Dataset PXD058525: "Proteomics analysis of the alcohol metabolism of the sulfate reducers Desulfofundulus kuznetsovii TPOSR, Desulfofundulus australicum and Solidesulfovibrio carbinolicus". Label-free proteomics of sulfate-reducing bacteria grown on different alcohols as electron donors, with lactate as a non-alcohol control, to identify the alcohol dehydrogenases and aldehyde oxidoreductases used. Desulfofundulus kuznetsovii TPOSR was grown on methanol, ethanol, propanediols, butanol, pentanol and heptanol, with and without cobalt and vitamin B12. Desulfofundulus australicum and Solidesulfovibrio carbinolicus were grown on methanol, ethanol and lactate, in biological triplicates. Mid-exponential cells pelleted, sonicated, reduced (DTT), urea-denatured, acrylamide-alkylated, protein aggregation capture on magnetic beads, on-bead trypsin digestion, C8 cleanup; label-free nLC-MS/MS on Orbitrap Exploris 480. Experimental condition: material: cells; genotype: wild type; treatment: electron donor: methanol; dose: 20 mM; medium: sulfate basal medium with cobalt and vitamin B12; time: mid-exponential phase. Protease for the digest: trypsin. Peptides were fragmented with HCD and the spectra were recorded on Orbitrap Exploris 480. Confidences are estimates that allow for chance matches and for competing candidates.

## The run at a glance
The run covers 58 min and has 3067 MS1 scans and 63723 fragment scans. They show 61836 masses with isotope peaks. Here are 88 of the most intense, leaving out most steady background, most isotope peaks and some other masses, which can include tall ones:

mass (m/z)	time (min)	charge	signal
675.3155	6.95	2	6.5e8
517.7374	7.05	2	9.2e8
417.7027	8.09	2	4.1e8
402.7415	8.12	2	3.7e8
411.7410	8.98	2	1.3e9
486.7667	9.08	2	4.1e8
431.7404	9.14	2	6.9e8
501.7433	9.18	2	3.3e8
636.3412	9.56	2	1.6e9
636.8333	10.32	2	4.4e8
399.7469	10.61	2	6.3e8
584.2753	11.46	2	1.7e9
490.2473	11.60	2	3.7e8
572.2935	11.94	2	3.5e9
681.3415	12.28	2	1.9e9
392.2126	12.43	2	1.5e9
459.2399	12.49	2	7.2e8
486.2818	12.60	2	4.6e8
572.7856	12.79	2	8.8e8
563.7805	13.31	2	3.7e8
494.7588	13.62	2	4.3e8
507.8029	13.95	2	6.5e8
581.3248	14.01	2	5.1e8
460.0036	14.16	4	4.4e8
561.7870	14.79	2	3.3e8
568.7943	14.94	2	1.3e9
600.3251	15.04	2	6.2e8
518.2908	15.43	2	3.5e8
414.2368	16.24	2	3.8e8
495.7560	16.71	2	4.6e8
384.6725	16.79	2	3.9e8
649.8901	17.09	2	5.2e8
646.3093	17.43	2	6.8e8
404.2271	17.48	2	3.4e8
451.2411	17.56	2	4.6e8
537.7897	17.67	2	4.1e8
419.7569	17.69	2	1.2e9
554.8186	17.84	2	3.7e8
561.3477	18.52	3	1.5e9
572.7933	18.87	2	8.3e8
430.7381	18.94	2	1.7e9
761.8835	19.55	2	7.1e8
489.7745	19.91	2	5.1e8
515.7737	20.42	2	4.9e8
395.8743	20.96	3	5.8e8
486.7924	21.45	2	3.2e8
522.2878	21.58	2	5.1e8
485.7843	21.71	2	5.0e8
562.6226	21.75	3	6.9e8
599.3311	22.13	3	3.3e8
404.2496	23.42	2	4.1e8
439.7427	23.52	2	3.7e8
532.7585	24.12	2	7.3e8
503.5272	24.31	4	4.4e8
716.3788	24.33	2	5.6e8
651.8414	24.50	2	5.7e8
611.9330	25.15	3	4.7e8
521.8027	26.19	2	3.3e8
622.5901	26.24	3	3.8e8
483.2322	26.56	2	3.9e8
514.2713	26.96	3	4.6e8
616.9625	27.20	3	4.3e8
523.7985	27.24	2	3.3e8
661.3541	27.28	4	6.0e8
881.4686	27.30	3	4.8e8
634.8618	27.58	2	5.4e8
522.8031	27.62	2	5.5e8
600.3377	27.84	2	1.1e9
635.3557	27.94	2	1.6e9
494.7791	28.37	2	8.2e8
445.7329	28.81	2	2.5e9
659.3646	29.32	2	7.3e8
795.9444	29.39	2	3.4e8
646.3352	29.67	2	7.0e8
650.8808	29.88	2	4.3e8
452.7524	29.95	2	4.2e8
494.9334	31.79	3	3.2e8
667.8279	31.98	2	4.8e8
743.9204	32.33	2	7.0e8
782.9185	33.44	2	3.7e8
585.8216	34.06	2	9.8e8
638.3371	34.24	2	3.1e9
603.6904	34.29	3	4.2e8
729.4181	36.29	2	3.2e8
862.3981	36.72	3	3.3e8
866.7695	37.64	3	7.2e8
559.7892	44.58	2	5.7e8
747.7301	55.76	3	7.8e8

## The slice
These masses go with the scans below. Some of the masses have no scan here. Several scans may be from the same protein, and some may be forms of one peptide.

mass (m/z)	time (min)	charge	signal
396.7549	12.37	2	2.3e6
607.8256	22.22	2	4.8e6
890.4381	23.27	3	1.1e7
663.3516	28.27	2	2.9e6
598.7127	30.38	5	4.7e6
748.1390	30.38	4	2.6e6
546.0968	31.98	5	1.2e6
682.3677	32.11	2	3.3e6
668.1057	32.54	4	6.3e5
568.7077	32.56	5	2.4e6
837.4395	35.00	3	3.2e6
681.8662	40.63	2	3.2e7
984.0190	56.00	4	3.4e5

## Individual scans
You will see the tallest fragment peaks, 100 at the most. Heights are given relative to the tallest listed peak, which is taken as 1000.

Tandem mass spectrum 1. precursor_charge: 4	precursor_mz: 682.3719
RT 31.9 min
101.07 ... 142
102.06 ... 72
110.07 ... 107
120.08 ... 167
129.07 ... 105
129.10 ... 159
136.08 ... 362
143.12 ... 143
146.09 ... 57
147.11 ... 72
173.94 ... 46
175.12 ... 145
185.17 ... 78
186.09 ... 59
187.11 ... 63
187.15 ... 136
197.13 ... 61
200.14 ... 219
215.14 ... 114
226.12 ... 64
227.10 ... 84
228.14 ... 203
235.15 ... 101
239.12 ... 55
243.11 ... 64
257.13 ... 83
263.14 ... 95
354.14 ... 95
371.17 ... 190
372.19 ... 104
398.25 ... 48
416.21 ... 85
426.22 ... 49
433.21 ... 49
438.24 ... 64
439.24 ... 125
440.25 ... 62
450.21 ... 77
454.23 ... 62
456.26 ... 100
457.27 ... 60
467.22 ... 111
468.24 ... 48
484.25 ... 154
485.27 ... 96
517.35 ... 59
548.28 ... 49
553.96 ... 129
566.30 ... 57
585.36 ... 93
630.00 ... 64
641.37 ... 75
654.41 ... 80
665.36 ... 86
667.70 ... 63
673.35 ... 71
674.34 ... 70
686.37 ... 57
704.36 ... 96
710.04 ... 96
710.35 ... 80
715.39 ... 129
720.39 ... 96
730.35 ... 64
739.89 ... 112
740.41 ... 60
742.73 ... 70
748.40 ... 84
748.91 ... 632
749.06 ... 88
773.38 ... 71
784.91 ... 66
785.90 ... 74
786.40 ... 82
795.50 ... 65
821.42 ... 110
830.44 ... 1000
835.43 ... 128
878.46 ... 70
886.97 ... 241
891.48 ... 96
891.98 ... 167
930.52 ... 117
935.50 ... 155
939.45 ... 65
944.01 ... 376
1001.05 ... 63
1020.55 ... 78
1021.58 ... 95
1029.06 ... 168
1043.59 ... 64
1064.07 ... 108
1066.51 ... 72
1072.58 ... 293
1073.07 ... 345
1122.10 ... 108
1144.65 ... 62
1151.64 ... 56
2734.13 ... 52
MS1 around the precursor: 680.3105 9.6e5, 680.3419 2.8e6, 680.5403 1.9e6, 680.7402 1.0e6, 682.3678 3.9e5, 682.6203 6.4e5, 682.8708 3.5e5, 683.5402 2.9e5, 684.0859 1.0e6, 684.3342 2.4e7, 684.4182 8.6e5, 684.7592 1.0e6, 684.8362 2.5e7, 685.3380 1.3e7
Putative IDs: {"AGQNIVSGLNLYGGTHTLFEHTLKR": "confident"}
Protein: O-acetylhomoserine aminocarboxypropyltransferase (C3Y92_16640, A0A4V0YR70, Solidesulfovibrio carbinolicus)
Annotated peaks:
a2 101.07
E immonium 102.06
H immonium 110.07
F immonium 120.08
b2 129.07
Y immonium 136.08
y1 175.12
internal GQ 186.09
internal VS 187.11
internal TL-CO 187.15
internal TL-H2O 197.13
y3-NH3^2 200.14
internal TL 215.14
internal NI 228.14
b3-H2O 239.12
internal QN 243.11
b3 257.13
b4-NH3 354.14
b4 371.17
internal SGLN 372.19
a5 456.26
b5-NH3 467.22
b5 484.25
y4 517.35
y14^3 553.96
b6-NH3 566.30
y10^2 641.37
y5 654.41
y18^3 686.37
b8-NH3 710.35
y19^3 715.39
y12^2 720.39
y13-H2O^2 739.89
y20^3 748.40
y13^2 748.91
y14-H2O^2 821.42
y14^2 830.44
y15-NH3^2 878.46
y15^2 886.97
y7 930.52
y16-NH3^2 935.50
y16^2 944.01
y18-NH3^2 1020.55
y18^2 1029.06
y8 1043.59
y19-NH3^2 1064.07
y19^2 1072.58
y20^2 1122.10
y9 1144.65

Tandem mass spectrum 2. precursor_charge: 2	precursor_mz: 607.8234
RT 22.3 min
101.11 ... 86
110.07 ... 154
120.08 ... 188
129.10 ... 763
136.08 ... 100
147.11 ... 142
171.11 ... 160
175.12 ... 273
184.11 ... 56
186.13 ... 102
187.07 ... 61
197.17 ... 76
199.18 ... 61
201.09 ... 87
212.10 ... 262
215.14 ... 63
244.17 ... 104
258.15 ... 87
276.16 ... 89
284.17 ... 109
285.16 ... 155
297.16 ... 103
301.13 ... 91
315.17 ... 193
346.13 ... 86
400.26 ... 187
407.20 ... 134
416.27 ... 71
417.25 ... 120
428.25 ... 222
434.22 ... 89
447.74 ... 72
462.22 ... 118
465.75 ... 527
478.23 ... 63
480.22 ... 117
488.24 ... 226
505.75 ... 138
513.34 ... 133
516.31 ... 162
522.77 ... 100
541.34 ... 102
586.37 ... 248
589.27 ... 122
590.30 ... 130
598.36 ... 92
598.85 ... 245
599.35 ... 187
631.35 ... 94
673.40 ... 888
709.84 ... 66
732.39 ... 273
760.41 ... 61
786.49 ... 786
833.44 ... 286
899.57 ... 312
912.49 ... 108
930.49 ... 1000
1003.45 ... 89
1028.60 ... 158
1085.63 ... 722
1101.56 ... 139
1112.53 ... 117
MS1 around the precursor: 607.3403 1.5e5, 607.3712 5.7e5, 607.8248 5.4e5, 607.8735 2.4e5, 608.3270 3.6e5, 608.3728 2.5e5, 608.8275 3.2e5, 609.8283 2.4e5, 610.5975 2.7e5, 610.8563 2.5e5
Putative IDs: {"LGNPTTDVLER": "confident"}
Protein: O-acetylhomoserine aminocarboxypropyltransferase (C3Y92_16640, A0A4V0YR70, Solidesulfovibrio carbinolicus)
Annotated peaks:
b2 171.11
y1 175.12
b3 285.16
y3 417.25
y8^2 465.75
y4 516.31
y9^2 522.77
y5 631.35
y6 732.39
y7 833.44
y8-H2O 912.49
y8 930.49
y10 1101.56
Probably mixed in: KGEIISGIIQR (2+), giving b2 186.13, b3 315.17, b4 428.25, b5 541.34, y5 586.37, y6 673.40, y7 786.49, y8 899.57, y10 1085.63

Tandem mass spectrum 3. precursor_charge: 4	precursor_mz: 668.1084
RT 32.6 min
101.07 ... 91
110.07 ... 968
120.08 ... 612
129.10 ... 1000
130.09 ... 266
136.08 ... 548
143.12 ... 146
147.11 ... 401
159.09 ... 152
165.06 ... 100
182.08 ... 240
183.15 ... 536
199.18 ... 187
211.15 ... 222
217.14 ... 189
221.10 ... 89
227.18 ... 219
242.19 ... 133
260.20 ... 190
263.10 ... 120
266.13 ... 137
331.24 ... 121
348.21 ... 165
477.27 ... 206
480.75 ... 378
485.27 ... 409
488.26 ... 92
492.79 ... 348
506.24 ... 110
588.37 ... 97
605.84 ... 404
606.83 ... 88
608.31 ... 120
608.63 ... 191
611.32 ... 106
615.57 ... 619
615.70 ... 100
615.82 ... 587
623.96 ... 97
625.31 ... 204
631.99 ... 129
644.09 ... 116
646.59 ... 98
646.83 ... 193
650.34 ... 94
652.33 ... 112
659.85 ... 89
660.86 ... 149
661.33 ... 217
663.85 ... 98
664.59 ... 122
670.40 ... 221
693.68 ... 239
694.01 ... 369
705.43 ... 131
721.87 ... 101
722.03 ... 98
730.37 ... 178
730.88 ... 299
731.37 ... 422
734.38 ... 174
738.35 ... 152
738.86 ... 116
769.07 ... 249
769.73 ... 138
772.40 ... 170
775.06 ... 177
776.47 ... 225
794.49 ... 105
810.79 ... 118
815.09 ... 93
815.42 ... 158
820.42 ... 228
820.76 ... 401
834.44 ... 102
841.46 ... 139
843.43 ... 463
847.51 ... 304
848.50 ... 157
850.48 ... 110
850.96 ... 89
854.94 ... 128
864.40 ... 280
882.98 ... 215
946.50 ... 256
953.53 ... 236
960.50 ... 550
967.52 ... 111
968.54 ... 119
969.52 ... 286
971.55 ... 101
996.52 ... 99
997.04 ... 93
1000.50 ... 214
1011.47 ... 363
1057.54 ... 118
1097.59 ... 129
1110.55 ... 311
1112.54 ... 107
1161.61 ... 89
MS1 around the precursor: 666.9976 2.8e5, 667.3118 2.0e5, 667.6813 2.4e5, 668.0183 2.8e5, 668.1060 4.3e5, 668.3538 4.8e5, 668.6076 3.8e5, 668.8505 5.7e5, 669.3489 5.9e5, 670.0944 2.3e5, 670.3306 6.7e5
Putative IDs: {"PIHQTTSYLFRDPEHAANLFALK": "confident"}
Protein: O-acetylhomoserine aminocarboxypropyltransferase (C3Y92_16640, A0A4V0YR70, Solidesulfovibrio carbinolicus)
Annotated peaks:
Q immonium 101.07
H immonium 110.07
F immonium 120.08
y1-H2O 129.10
y1-NH3 130.09
Y immonium 136.08
y1 147.11
a2 183.15
b2 211.15
y2-H2O 242.19
y2 260.20
y3 331.24
b3 348.21
y9^2 492.79
internal PEHAA 506.24
y11^2 605.84
b15^3 608.31
y21^4 615.57
y21^4 isotope 615.82
b16^3 631.99
b6-NH3 661.33
prec-NH3^4 663.85
b18^3 693.68
b18^3 isotope 694.01
y6 705.43
b12-NH3^2 721.87
b12^2 730.37
b19^3 731.37
y7 776.47
y21^3 820.42
y21^3 isotope 820.76
b14^2 843.43
y8 847.51
y17^2 996.52
y19^2 1097.59
y20^2 1161.61

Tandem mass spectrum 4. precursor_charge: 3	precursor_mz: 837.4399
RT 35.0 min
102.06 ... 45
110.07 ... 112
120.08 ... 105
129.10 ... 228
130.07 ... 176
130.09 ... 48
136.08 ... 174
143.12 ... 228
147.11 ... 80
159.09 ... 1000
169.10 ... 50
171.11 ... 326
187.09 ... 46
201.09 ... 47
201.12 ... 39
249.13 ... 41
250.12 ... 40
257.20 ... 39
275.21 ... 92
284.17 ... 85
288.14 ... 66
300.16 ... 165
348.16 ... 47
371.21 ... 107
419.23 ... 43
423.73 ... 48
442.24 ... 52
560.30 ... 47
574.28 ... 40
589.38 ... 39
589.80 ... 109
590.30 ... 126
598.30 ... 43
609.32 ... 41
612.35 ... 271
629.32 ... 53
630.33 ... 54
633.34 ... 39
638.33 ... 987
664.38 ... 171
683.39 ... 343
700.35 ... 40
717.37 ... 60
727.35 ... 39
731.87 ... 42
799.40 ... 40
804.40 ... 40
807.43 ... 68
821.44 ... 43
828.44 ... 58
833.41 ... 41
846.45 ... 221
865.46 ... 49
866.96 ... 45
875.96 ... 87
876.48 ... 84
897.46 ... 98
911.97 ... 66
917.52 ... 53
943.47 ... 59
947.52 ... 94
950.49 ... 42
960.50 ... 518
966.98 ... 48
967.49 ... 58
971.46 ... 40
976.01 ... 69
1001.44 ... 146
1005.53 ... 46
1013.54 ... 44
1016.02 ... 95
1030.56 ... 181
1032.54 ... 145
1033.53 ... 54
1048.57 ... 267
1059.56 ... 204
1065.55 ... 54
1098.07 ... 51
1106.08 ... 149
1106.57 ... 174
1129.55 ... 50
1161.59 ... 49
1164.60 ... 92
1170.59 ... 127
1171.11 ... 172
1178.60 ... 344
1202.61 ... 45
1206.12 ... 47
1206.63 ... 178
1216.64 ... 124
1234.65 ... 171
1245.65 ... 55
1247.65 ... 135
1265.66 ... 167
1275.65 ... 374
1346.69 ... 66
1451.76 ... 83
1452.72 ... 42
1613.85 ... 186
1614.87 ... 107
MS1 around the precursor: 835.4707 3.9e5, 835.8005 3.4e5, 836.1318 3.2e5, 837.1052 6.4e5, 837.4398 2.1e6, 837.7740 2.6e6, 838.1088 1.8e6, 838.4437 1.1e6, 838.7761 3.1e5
Putative IDs: {"VAEFLEAHPAVTWVNYAGLASHK": "confident"}
Protein: O-acetylhomoserine aminocarboxypropyltransferase (C3Y92_16640, A0A4V0YR70, Solidesulfovibrio carbinolicus)
Annotated peaks:
E immonium 102.06
H immonium 110.07
F immonium 120.08
y1-H2O 129.10
y1-NH3 130.09
Y immonium 136.08
a2 143.12
y1 147.11
W immonium 159.09
internal PA 169.10
b2 171.11
internal AE 201.09
internal VT 201.12
y2 284.17
internal TW 288.14
b3 300.16
internal AEF 348.16
y3 371.21
y8^2 423.73
y4 442.24
b5 560.30
y6 612.35
b12^2 633.34
y7 683.39
b13-H2O^2 717.37
y15^2 807.43
y8-H2O 828.44
y8 846.45
y16-H2O^2 866.96
y16^2 875.96
b8 897.46
y9-NH3 943.47
y9 960.50
y18-H2O^2 966.98
y18-NH3^2 967.49
y18^2 976.01
y19^2 1032.54
y10 1059.56
b10 1065.55
y20^2 1106.08
y21-H2O^2 1161.59
b11 1164.60
y21^2 1170.59
y22^2 1206.12
y11 1245.65
b12-H2O 1247.65
b12 1265.66
y12 1346.69
b13 1451.76
y15 1613.85

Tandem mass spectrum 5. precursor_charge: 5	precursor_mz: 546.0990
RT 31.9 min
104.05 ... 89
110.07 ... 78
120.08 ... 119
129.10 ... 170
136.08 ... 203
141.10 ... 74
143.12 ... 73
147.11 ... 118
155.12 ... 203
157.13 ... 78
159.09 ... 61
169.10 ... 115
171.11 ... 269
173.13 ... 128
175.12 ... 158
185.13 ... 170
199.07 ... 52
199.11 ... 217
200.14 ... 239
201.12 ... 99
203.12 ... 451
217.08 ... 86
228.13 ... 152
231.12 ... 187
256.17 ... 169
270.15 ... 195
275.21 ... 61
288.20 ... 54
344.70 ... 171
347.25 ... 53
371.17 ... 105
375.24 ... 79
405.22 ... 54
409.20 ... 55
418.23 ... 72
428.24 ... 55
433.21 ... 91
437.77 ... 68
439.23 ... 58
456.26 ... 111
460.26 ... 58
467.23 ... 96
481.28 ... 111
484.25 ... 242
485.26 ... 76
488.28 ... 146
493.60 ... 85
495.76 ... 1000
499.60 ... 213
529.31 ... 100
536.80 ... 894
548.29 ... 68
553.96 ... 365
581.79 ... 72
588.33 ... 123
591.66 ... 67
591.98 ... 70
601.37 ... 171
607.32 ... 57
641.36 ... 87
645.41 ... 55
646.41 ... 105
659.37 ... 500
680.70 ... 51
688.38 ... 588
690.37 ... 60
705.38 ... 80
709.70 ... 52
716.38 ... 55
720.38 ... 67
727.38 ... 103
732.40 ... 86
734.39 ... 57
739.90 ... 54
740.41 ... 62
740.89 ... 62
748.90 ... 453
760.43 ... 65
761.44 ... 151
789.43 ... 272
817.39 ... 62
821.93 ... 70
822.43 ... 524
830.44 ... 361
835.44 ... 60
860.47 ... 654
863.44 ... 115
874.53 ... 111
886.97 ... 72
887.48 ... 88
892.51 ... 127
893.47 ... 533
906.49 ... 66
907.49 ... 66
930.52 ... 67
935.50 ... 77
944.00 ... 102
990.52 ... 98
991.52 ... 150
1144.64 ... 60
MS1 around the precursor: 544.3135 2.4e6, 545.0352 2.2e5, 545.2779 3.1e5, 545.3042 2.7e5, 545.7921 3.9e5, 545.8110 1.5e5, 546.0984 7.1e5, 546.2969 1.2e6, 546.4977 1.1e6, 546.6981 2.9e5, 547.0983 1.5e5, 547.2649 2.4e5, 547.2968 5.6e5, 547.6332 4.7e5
Same neutral mass as scan 1, at another charge and at about the same time. The peaks in common include that scan's y7, y9, y10^2, y13^2, y14^2, y14^3, y15^2 and y16^2.
Putative IDs: {"AGQNIVSGLNLYGGTHTLFEHTLKR": "confident"}
Protein: O-acetylhomoserine aminocarboxypropyltransferase (C3Y92_16640, A0A4V0YR70, Solidesulfovibrio carbinolicus)
Annotated peaks:
H immonium 110.07
F immonium 120.08
Y immonium 136.08
y1 175.12
y3-NH3^2 200.14
b4 371.17
a5 456.26
b5-NH3 467.23
b5 484.25
y13^3 499.60
y14^3 553.96
y15^3 591.66
y10^2 641.36
b8 727.38
y13-H2O^2 739.90
y13-H2O^2 isotope 740.41
y13^2 748.90
y14-NH3^2 821.93
y14^2 830.44
y15^2 886.97
y15^2 isotope 887.48
y7 930.52
y16^2 944.00
y9 1144.64
Probably mixed in: VMAGMLAELR (2+), giving b2 231.12, y2 288.20, y4 488.28, y5 601.37, y7 789.43, y8 860.47

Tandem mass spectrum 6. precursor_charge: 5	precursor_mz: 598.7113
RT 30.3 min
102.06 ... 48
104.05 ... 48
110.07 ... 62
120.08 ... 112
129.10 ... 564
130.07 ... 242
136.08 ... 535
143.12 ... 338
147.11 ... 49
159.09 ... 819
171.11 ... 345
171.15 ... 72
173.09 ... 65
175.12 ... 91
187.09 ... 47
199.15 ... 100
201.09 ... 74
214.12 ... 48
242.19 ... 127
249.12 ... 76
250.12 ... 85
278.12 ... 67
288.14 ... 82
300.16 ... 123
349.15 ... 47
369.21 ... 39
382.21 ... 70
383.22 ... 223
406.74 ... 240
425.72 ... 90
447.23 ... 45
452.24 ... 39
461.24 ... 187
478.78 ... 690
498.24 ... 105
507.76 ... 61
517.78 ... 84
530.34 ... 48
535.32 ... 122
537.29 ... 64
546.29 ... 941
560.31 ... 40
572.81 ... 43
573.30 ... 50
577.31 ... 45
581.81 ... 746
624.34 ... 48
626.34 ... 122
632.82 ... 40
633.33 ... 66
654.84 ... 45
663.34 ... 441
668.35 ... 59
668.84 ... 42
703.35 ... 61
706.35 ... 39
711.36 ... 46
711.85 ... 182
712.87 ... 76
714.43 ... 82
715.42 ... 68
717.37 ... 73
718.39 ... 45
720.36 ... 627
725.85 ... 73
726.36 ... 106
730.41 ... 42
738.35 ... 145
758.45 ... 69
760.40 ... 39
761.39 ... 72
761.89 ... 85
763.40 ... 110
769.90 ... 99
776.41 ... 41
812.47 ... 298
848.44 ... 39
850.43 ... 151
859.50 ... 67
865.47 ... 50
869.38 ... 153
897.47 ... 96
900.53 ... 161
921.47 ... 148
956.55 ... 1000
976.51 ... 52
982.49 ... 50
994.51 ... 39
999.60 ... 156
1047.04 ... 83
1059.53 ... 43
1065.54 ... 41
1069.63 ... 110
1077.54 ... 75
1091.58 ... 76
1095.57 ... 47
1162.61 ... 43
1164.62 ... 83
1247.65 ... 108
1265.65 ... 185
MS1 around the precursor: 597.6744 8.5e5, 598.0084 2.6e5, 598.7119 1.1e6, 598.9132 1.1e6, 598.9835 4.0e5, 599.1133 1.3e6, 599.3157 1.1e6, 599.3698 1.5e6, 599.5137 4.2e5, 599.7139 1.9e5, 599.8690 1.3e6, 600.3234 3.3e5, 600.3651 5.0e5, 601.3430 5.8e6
Relative to scan 4, the neutral mass is about 479.22 Da heavier. Recurring here: scan 4's b2, b3, b5, b10, b11, b12 and b12^2. Shifted by that mass: scan 4's y1 to 626.34 (y5 here), y2 to 763.40 (y6 here), y3 to 850.43 (y7 here), y4 to 921.47 (y8 here), y6 to 1091.58 (y10 here).
Putative IDs: {"VAEFLEAHPAVTWVNYAGLASHKDHAR": "confident"}
Protein: O-acetylhomoserine aminocarboxypropyltransferase (C3Y92_16640, A0A4V0YR70, Solidesulfovibrio carbinolicus)
Annotated peaks:
E immonium 102.06
H immonium 110.07
F immonium 120.08
Y immonium 136.08
a2 143.12
W immonium 159.09
b2 171.11
internal AE-CO 173.09
y1 175.12
internal AE 201.09
internal VN 214.12
internal NY-CO 250.12
internal NY 278.12
internal TW 288.14
b3 300.16
internal NYA 349.15
internal PAVT 369.21
y6^2 382.21
y3 383.22
y7^2 425.72
b4 447.23
y8-H2O^2 452.24
y8^2 461.24
y4 498.24
y9^2 517.78
y10-H2O^2 537.29
y10^2 546.29
b5 560.31
y11-H2O^2 572.81
y11-NH3^2 573.30
y11^2 581.81
y5 626.34
b12^2 633.33
y12^2 663.34
y13-H2O^2 711.36
y13-NH3^2 711.85
b13-H2O^2 717.37
y13^2 720.36
b13^2 726.36
b7 760.40
y14-NH3^2 761.39
y14-NH3^2 isotope 761.89
y6 763.40
y14^2 769.90
y23^3 848.44
y7 850.43
y24^3 897.47
y8 921.47
b9 994.51
y19^2 1047.04
b10 1065.54
y10 1091.58
y11 1162.61
b11 1164.62
b12-H2O 1247.65
b12 1265.65
Probably mixed in: KLPTLDILER (2+), giving b2 242.19, y4 530.34, y6 758.45, y7 859.50, y8 956.55, y9 1069.63

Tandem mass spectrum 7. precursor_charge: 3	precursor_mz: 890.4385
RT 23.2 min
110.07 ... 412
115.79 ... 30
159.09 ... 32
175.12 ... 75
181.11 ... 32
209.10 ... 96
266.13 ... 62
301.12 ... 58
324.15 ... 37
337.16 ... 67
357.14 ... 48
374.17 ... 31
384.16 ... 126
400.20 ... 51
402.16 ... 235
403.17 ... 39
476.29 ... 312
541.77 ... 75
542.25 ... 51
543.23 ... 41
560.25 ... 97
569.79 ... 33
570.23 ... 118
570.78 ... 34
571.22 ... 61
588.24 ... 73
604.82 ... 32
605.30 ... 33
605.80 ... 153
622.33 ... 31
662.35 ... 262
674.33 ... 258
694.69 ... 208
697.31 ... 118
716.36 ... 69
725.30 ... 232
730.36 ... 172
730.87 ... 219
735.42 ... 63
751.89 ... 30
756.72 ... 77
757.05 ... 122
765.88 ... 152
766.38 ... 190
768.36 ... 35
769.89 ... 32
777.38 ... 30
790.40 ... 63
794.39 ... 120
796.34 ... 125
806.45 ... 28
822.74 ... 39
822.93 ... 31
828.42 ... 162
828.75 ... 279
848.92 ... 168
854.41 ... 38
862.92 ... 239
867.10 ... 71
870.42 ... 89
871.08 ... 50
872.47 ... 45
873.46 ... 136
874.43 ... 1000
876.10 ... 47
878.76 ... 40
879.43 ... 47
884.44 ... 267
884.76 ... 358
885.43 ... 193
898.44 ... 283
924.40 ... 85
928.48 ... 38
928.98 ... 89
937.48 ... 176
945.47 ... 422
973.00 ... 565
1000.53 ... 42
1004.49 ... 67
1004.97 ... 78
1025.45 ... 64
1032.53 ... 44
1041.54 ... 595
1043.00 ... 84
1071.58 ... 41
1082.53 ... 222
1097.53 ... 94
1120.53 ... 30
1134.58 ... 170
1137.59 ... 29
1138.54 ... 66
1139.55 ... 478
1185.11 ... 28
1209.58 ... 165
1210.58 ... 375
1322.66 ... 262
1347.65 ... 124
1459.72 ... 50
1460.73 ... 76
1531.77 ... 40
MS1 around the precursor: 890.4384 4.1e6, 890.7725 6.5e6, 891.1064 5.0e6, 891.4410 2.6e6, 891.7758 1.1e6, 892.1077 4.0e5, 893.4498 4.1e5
Putative IDs: {"ADNTWHAQTLALHAGHAPDADTLSR": "confident"}
Protein: O-acetylhomoserine aminocarboxypropyltransferase (C3Y92_16640, A0A4V0YR70, Solidesulfovibrio carbinolicus)
Annotated peaks:
H immonium 110.07
W immonium 159.09
y1 175.12
internal HA-CO 181.11
internal HA 209.10
internal HAG 266.13
b3 301.12
internal WH 324.15
internal HAQ 337.16
a4 374.17
b4-H2O 384.16
b4 402.16
y4 476.29
y10^2 541.77
a5 560.25
b5-H2O 570.23
b5-NH3 571.22
b5 588.24
y12^2 605.80
y6 662.35
y13^2 674.33
a6 697.31
b6 725.30
b13^2 730.36
y14^2 730.87
b14^2 765.88
y15^2 766.38
y7 777.38
y22^3 790.40
b15^2 794.39
b7 796.34
y16^2 822.93
y23^3 828.42
y23^3 isotope 828.75
b16-NH3^2 854.41
b16^2 862.92
y17^2 873.46
y8 874.43
prec-H2O^3 884.44
prec-NH3^3 884.76
b17^2 898.44
b8 924.40
y18-H2O^2 928.48
y18-NH3^2 928.98
y18^2 937.48
y9 945.47
y19^2 973.00
b19^2 1004.49
b9 1025.45
y20-H2O^2 1032.53
y20^2 1041.54
y10 1082.53
b21^2 1097.53
b10-H2O 1120.53
y21^2 1134.58
b10 1138.54
y11 1139.55
y22^2 1185.11
b11 1209.58
y12 1210.58
b12 1322.66
y13 1347.65
b13 1459.72
y14 1460.73
y15 1531.77

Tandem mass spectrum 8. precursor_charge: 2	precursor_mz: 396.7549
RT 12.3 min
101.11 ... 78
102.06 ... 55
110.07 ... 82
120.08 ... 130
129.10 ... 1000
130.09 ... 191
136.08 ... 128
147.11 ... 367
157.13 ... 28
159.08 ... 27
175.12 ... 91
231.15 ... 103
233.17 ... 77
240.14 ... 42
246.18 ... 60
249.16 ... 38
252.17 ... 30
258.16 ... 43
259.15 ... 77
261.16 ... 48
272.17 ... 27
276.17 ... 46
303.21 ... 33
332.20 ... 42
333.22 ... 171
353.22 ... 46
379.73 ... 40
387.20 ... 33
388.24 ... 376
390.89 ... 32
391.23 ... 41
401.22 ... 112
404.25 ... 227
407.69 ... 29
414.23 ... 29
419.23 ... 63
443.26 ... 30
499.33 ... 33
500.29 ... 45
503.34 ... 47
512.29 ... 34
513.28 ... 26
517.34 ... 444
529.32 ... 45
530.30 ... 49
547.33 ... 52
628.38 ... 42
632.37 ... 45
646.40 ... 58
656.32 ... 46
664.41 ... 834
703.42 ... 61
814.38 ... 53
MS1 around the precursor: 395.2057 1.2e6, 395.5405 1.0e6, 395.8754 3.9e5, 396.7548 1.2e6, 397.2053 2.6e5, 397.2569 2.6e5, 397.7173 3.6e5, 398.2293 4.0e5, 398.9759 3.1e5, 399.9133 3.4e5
Putative IDs: {"KFIASVK": "confident"}
Protein: O-acetylhomoserine aminocarboxypropyltransferase (C3Y92_16640, A0A4V0YR70, Solidesulfovibrio carbinolicus)
Annotated peaks:
a1 101.11
F immonium 120.08
y1-H2O 129.10
y1-NH3 130.09
y1 147.11
internal AS 159.08
internal FI-CO 233.17
y2 246.18
b2-H2O 258.16
b2-NH3 259.15
internal FI 261.16
b2 276.17
internal FIA 332.20
y3 333.22
prec-NH3^2 388.24
y4 404.25
internal FIAS 419.23
b4-NH3 443.26
y5-H2O 499.33
y5 517.34
b5-H2O 529.32
b5-NH3 530.30
b5 547.33
b6-H2O 628.38
b6 646.40
y6 664.41

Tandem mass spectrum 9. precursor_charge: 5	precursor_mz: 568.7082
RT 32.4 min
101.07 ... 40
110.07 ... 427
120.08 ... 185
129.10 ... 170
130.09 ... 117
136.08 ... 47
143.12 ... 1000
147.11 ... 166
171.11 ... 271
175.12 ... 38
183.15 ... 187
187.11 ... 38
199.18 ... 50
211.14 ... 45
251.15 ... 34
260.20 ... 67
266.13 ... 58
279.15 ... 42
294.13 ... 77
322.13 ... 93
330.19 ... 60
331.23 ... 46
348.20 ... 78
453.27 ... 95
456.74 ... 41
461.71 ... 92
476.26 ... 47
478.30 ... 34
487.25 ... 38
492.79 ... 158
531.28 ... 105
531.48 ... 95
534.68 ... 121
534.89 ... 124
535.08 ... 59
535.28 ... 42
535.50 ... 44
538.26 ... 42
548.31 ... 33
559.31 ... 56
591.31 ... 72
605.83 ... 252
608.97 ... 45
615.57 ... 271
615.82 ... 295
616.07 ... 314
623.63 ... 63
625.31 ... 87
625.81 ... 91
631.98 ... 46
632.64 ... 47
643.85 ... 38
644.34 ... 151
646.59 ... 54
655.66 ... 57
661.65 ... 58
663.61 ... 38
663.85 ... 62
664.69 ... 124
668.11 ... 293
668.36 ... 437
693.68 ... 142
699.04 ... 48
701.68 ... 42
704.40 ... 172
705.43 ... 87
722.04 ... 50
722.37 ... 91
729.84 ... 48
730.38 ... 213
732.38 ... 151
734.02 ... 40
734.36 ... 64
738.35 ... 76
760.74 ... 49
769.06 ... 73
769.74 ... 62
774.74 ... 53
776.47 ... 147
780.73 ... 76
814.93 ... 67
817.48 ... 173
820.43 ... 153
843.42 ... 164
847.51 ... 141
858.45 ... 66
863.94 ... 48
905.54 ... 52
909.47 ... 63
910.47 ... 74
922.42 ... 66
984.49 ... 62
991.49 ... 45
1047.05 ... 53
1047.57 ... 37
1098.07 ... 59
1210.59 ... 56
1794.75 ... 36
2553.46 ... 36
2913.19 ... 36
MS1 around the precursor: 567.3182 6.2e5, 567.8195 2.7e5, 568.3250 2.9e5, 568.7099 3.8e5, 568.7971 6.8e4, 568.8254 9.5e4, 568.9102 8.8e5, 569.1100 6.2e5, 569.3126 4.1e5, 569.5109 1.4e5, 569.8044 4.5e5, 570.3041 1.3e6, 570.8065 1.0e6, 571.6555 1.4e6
Against scan 3, this peptide measures about 170.10 Da heavier. The two peak together, so the shorter may have broken off the longer in the ion source. The peaks in common include scan 3's y2, y3, y6, y7, y8, y9^2, y11^2 and y21^3.
Putative IDs: {"AVPIHQTTSYLFRDPEHAANLFALK": "confident"}
Protein: O-acetylhomoserine aminocarboxypropyltransferase (C3Y92_16640, A0A4V0YR70, Solidesulfovibrio carbinolicus)
Annotated peaks:
Q immonium 101.07
H immonium 110.07
F immonium 120.08
y1-H2O 129.10
y1-NH3 130.09
Y immonium 136.08
a2 143.12
y1 147.11
b2 171.11
y2 260.20
y3 331.23
internal PIH 348.20
y4 478.30
y9^2 492.79
y23^5 534.68
y23^5 isotope 534.89
y11^2 605.83
y17^3 664.69
y6 705.43
b7-NH3 730.38
y13-H2O^2 732.38
y20^3 774.74
y7 776.47
y14^2 814.93
y21^3 820.43
y8 847.51
b15^2 863.94
y18^2 1047.05

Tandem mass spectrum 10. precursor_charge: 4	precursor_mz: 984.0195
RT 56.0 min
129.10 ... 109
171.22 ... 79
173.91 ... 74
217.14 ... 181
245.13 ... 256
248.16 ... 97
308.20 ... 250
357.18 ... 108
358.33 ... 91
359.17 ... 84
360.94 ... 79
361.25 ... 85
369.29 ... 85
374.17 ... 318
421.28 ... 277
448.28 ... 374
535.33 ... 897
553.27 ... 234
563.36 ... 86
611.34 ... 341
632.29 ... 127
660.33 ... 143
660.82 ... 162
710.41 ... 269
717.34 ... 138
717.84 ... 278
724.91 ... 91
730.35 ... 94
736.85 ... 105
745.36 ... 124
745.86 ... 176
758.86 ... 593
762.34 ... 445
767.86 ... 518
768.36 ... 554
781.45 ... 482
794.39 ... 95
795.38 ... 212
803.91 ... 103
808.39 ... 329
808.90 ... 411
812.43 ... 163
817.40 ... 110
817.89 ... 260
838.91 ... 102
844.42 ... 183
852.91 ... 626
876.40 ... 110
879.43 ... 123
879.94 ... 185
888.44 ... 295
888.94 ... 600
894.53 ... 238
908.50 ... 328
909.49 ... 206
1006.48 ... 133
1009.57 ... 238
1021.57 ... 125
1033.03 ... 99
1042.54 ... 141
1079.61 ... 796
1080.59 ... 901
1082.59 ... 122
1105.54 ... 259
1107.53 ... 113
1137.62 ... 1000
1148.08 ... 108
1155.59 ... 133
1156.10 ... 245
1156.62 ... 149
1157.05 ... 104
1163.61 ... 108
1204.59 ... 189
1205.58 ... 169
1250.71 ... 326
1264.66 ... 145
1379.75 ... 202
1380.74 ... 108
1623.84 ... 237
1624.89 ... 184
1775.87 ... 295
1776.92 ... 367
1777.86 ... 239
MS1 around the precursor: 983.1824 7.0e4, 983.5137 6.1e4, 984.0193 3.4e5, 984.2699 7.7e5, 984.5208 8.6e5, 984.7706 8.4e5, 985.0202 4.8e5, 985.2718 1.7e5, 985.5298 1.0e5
Putative IDs: {"MAHDHGLPFVVDNTVAAPPILNPFELGADIAVYSLTK": "confident"}
Protein: O-acetylhomoserine aminocarboxypropyltransferase (C3Y92_16640, A0A4V0YR70, Solidesulfovibrio carbinolicus)
Annotated peaks:
y1-H2O 129.10
internal PF-CO 217.14
internal PF 245.13
y2 248.16
internal PPI 308.20
internal LGAD 357.18
internal NPF 359.17
y3 361.25
internal PFE 374.17
internal PPIL 421.28
y4 448.28
internal PPILN 535.33
b10^2 553.27
y5 611.34
b12^2 660.33
b12^2 isotope 660.82
y6 710.41
b13^2 717.34
b14-H2O^2 758.86
b7 762.34
b14^2 767.86
b14^2 isotope 768.36
y7 781.45
y15-NH3^2 803.91
b15-H2O^2 808.39
b15-NH3^2 808.90
y15^2 812.43
b15^2 817.40
b16-NH3^2 844.42
b16^2 852.91
b17-H2O^2 879.43
b17-NH3^2 879.94
b17^2 888.44
b17^2 isotope 888.94
y8 894.53
b9 1006.48
y9 1009.57
b20-H2O^2 1033.03
y20^2 1079.61
y10 1080.59
b10 1105.54
y11 1137.62
b22^2 1155.59
b22^2 isotope 1156.10
b11 1204.59
y12 1250.71
y13 1379.75
y15 1623.84
b17 1775.87

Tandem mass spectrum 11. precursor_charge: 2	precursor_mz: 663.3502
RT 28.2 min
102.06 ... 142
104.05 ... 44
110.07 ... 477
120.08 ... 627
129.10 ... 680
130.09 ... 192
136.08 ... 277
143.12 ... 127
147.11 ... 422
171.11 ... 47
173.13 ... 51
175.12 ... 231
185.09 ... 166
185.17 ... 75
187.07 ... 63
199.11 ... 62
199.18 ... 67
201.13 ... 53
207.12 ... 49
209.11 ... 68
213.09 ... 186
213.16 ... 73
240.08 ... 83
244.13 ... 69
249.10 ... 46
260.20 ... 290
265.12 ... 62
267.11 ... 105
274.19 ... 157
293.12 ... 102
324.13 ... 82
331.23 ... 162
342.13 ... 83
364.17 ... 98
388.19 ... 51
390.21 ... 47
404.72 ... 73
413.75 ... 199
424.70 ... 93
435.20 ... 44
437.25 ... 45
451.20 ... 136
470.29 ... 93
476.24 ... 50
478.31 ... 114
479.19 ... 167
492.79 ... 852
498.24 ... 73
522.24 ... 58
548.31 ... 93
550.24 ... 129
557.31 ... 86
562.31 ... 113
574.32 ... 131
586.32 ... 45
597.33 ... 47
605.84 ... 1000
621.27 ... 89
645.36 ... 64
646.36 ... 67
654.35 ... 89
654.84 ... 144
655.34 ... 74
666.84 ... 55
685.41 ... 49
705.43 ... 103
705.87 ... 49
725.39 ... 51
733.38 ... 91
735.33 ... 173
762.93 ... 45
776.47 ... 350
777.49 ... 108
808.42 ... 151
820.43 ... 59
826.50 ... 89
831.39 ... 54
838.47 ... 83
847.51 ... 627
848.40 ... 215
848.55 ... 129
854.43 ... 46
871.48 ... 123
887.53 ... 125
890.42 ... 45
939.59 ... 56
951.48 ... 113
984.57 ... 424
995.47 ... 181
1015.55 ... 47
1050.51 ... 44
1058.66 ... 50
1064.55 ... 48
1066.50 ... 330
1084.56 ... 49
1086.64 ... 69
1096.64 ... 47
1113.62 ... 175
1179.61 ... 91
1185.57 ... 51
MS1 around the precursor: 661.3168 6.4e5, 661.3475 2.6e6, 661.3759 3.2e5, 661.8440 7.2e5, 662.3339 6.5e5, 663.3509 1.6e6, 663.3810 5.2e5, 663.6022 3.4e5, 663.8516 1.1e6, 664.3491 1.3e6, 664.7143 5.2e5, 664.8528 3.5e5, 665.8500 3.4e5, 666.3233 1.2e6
Compared with scan 3, the neutral mass is about 1343.72 Da lighter. Shared peaks include that scan's y1, y2, y3, y6, y7, y8, y9^2 and y11^2.
Putative IDs: {"DPEHAANLFALK": "confident"}
Protein: O-acetylhomoserine aminocarboxypropyltransferase (C3Y92_16640, A0A4V0YR70, Solidesulfovibrio carbinolicus)
Annotated peaks:
E immonium 102.06
H immonium 110.07
F immonium 120.08
y1-H2O 129.10
y1-NH3 130.09
y1 147.11
a2 185.09
internal HA 209.11
b2 213.09
internal EH-H2O 249.10
y2 260.20
internal EH 267.11
b3-H2O 324.13
y3 331.23
b3 342.13
internal PEH 364.17
b8^2 424.70
internal PEHA 435.20
y4 478.31
b4 479.19
y9^2 492.79
b9^2 498.24
y10-H2O^2 548.31
b5 550.24
y10^2 557.31
y11-NH3^2 597.33
y11^2 605.84
b6 621.27
prec-H2O^2 654.35
prec-NH3^2 654.84
y6 705.43
y7 776.47
y8 847.51
b8 848.40
y9 984.57
b9 995.47
b10 1066.50
y10 1113.62
b11 1179.61

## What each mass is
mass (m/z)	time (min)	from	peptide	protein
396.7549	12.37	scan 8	KFIASVK	O-acetylhomoserine aminocarboxypropyltransferase (A0A4V0YR70)
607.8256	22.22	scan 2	LGNPTTDVLER	O-acetylhomoserine aminocarboxypropyltransferase (A0A4V0YR70)
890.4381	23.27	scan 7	ADNTWHAQTLALHAGHAPDADTLSR	O-acetylhomoserine aminocarboxypropyltransferase (A0A4V0YR70)
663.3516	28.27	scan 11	DPEHAANLFALK	O-acetylhomoserine aminocarboxypropyltransferase (A0A4V0YR70)
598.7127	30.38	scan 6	VAEFLEAHPAVTWVNYAGLASHKDHAR	O-acetylhomoserine aminocarboxypropyltransferase (A0A4V0YR70)
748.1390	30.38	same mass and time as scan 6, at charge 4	VAEFLEAHPAVTWVNYAGLASHKDHAR	O-acetylhomoserine aminocarboxypropyltransferase (A0A4V0YR70)
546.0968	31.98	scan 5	AGQNIVSGLNLYGGTHTLFEHTLKR	O-acetylhomoserine aminocarboxypropyltransferase (A0A4V0YR70)
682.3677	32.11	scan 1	AGQNIVSGLNLYGGTHTLFEHTLKR	O-acetylhomoserine aminocarboxypropyltransferase (A0A4V0YR70)
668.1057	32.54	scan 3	PIHQTTSYLFRDPEHAANLFALK	O-acetylhomoserine aminocarboxypropyltransferase (A0A4V0YR70)
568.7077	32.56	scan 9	AVPIHQTTSYLFRDPEHAANLFALK	O-acetylhomoserine aminocarboxypropyltransferase (A0A4V0YR70)
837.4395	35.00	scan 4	VAEFLEAHPAVTWVNYAGLASHK	O-acetylhomoserine aminocarboxypropyltransferase (A0A4V0YR70)
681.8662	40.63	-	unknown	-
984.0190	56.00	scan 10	MAHDHGLPFVVDNTVAAPPILNPFELGADIAVYSLTK	O-acetylhomoserine aminocarboxypropyltransferase (A0A4V0YR70)

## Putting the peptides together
- Scans 1, 2, 3, 4, 5, 6, 7, 8, 9, 10 and 11: 10 peptides of O-acetylhomoserine aminocarboxypropyltransferase (C3Y92_16640, A0A4V0YR70, Solidesulfovibrio carbinolicus). These scans cover residues 2-51, 60-70, 101-125, 173-209, 312-338 and 364-370 of its 436 residues.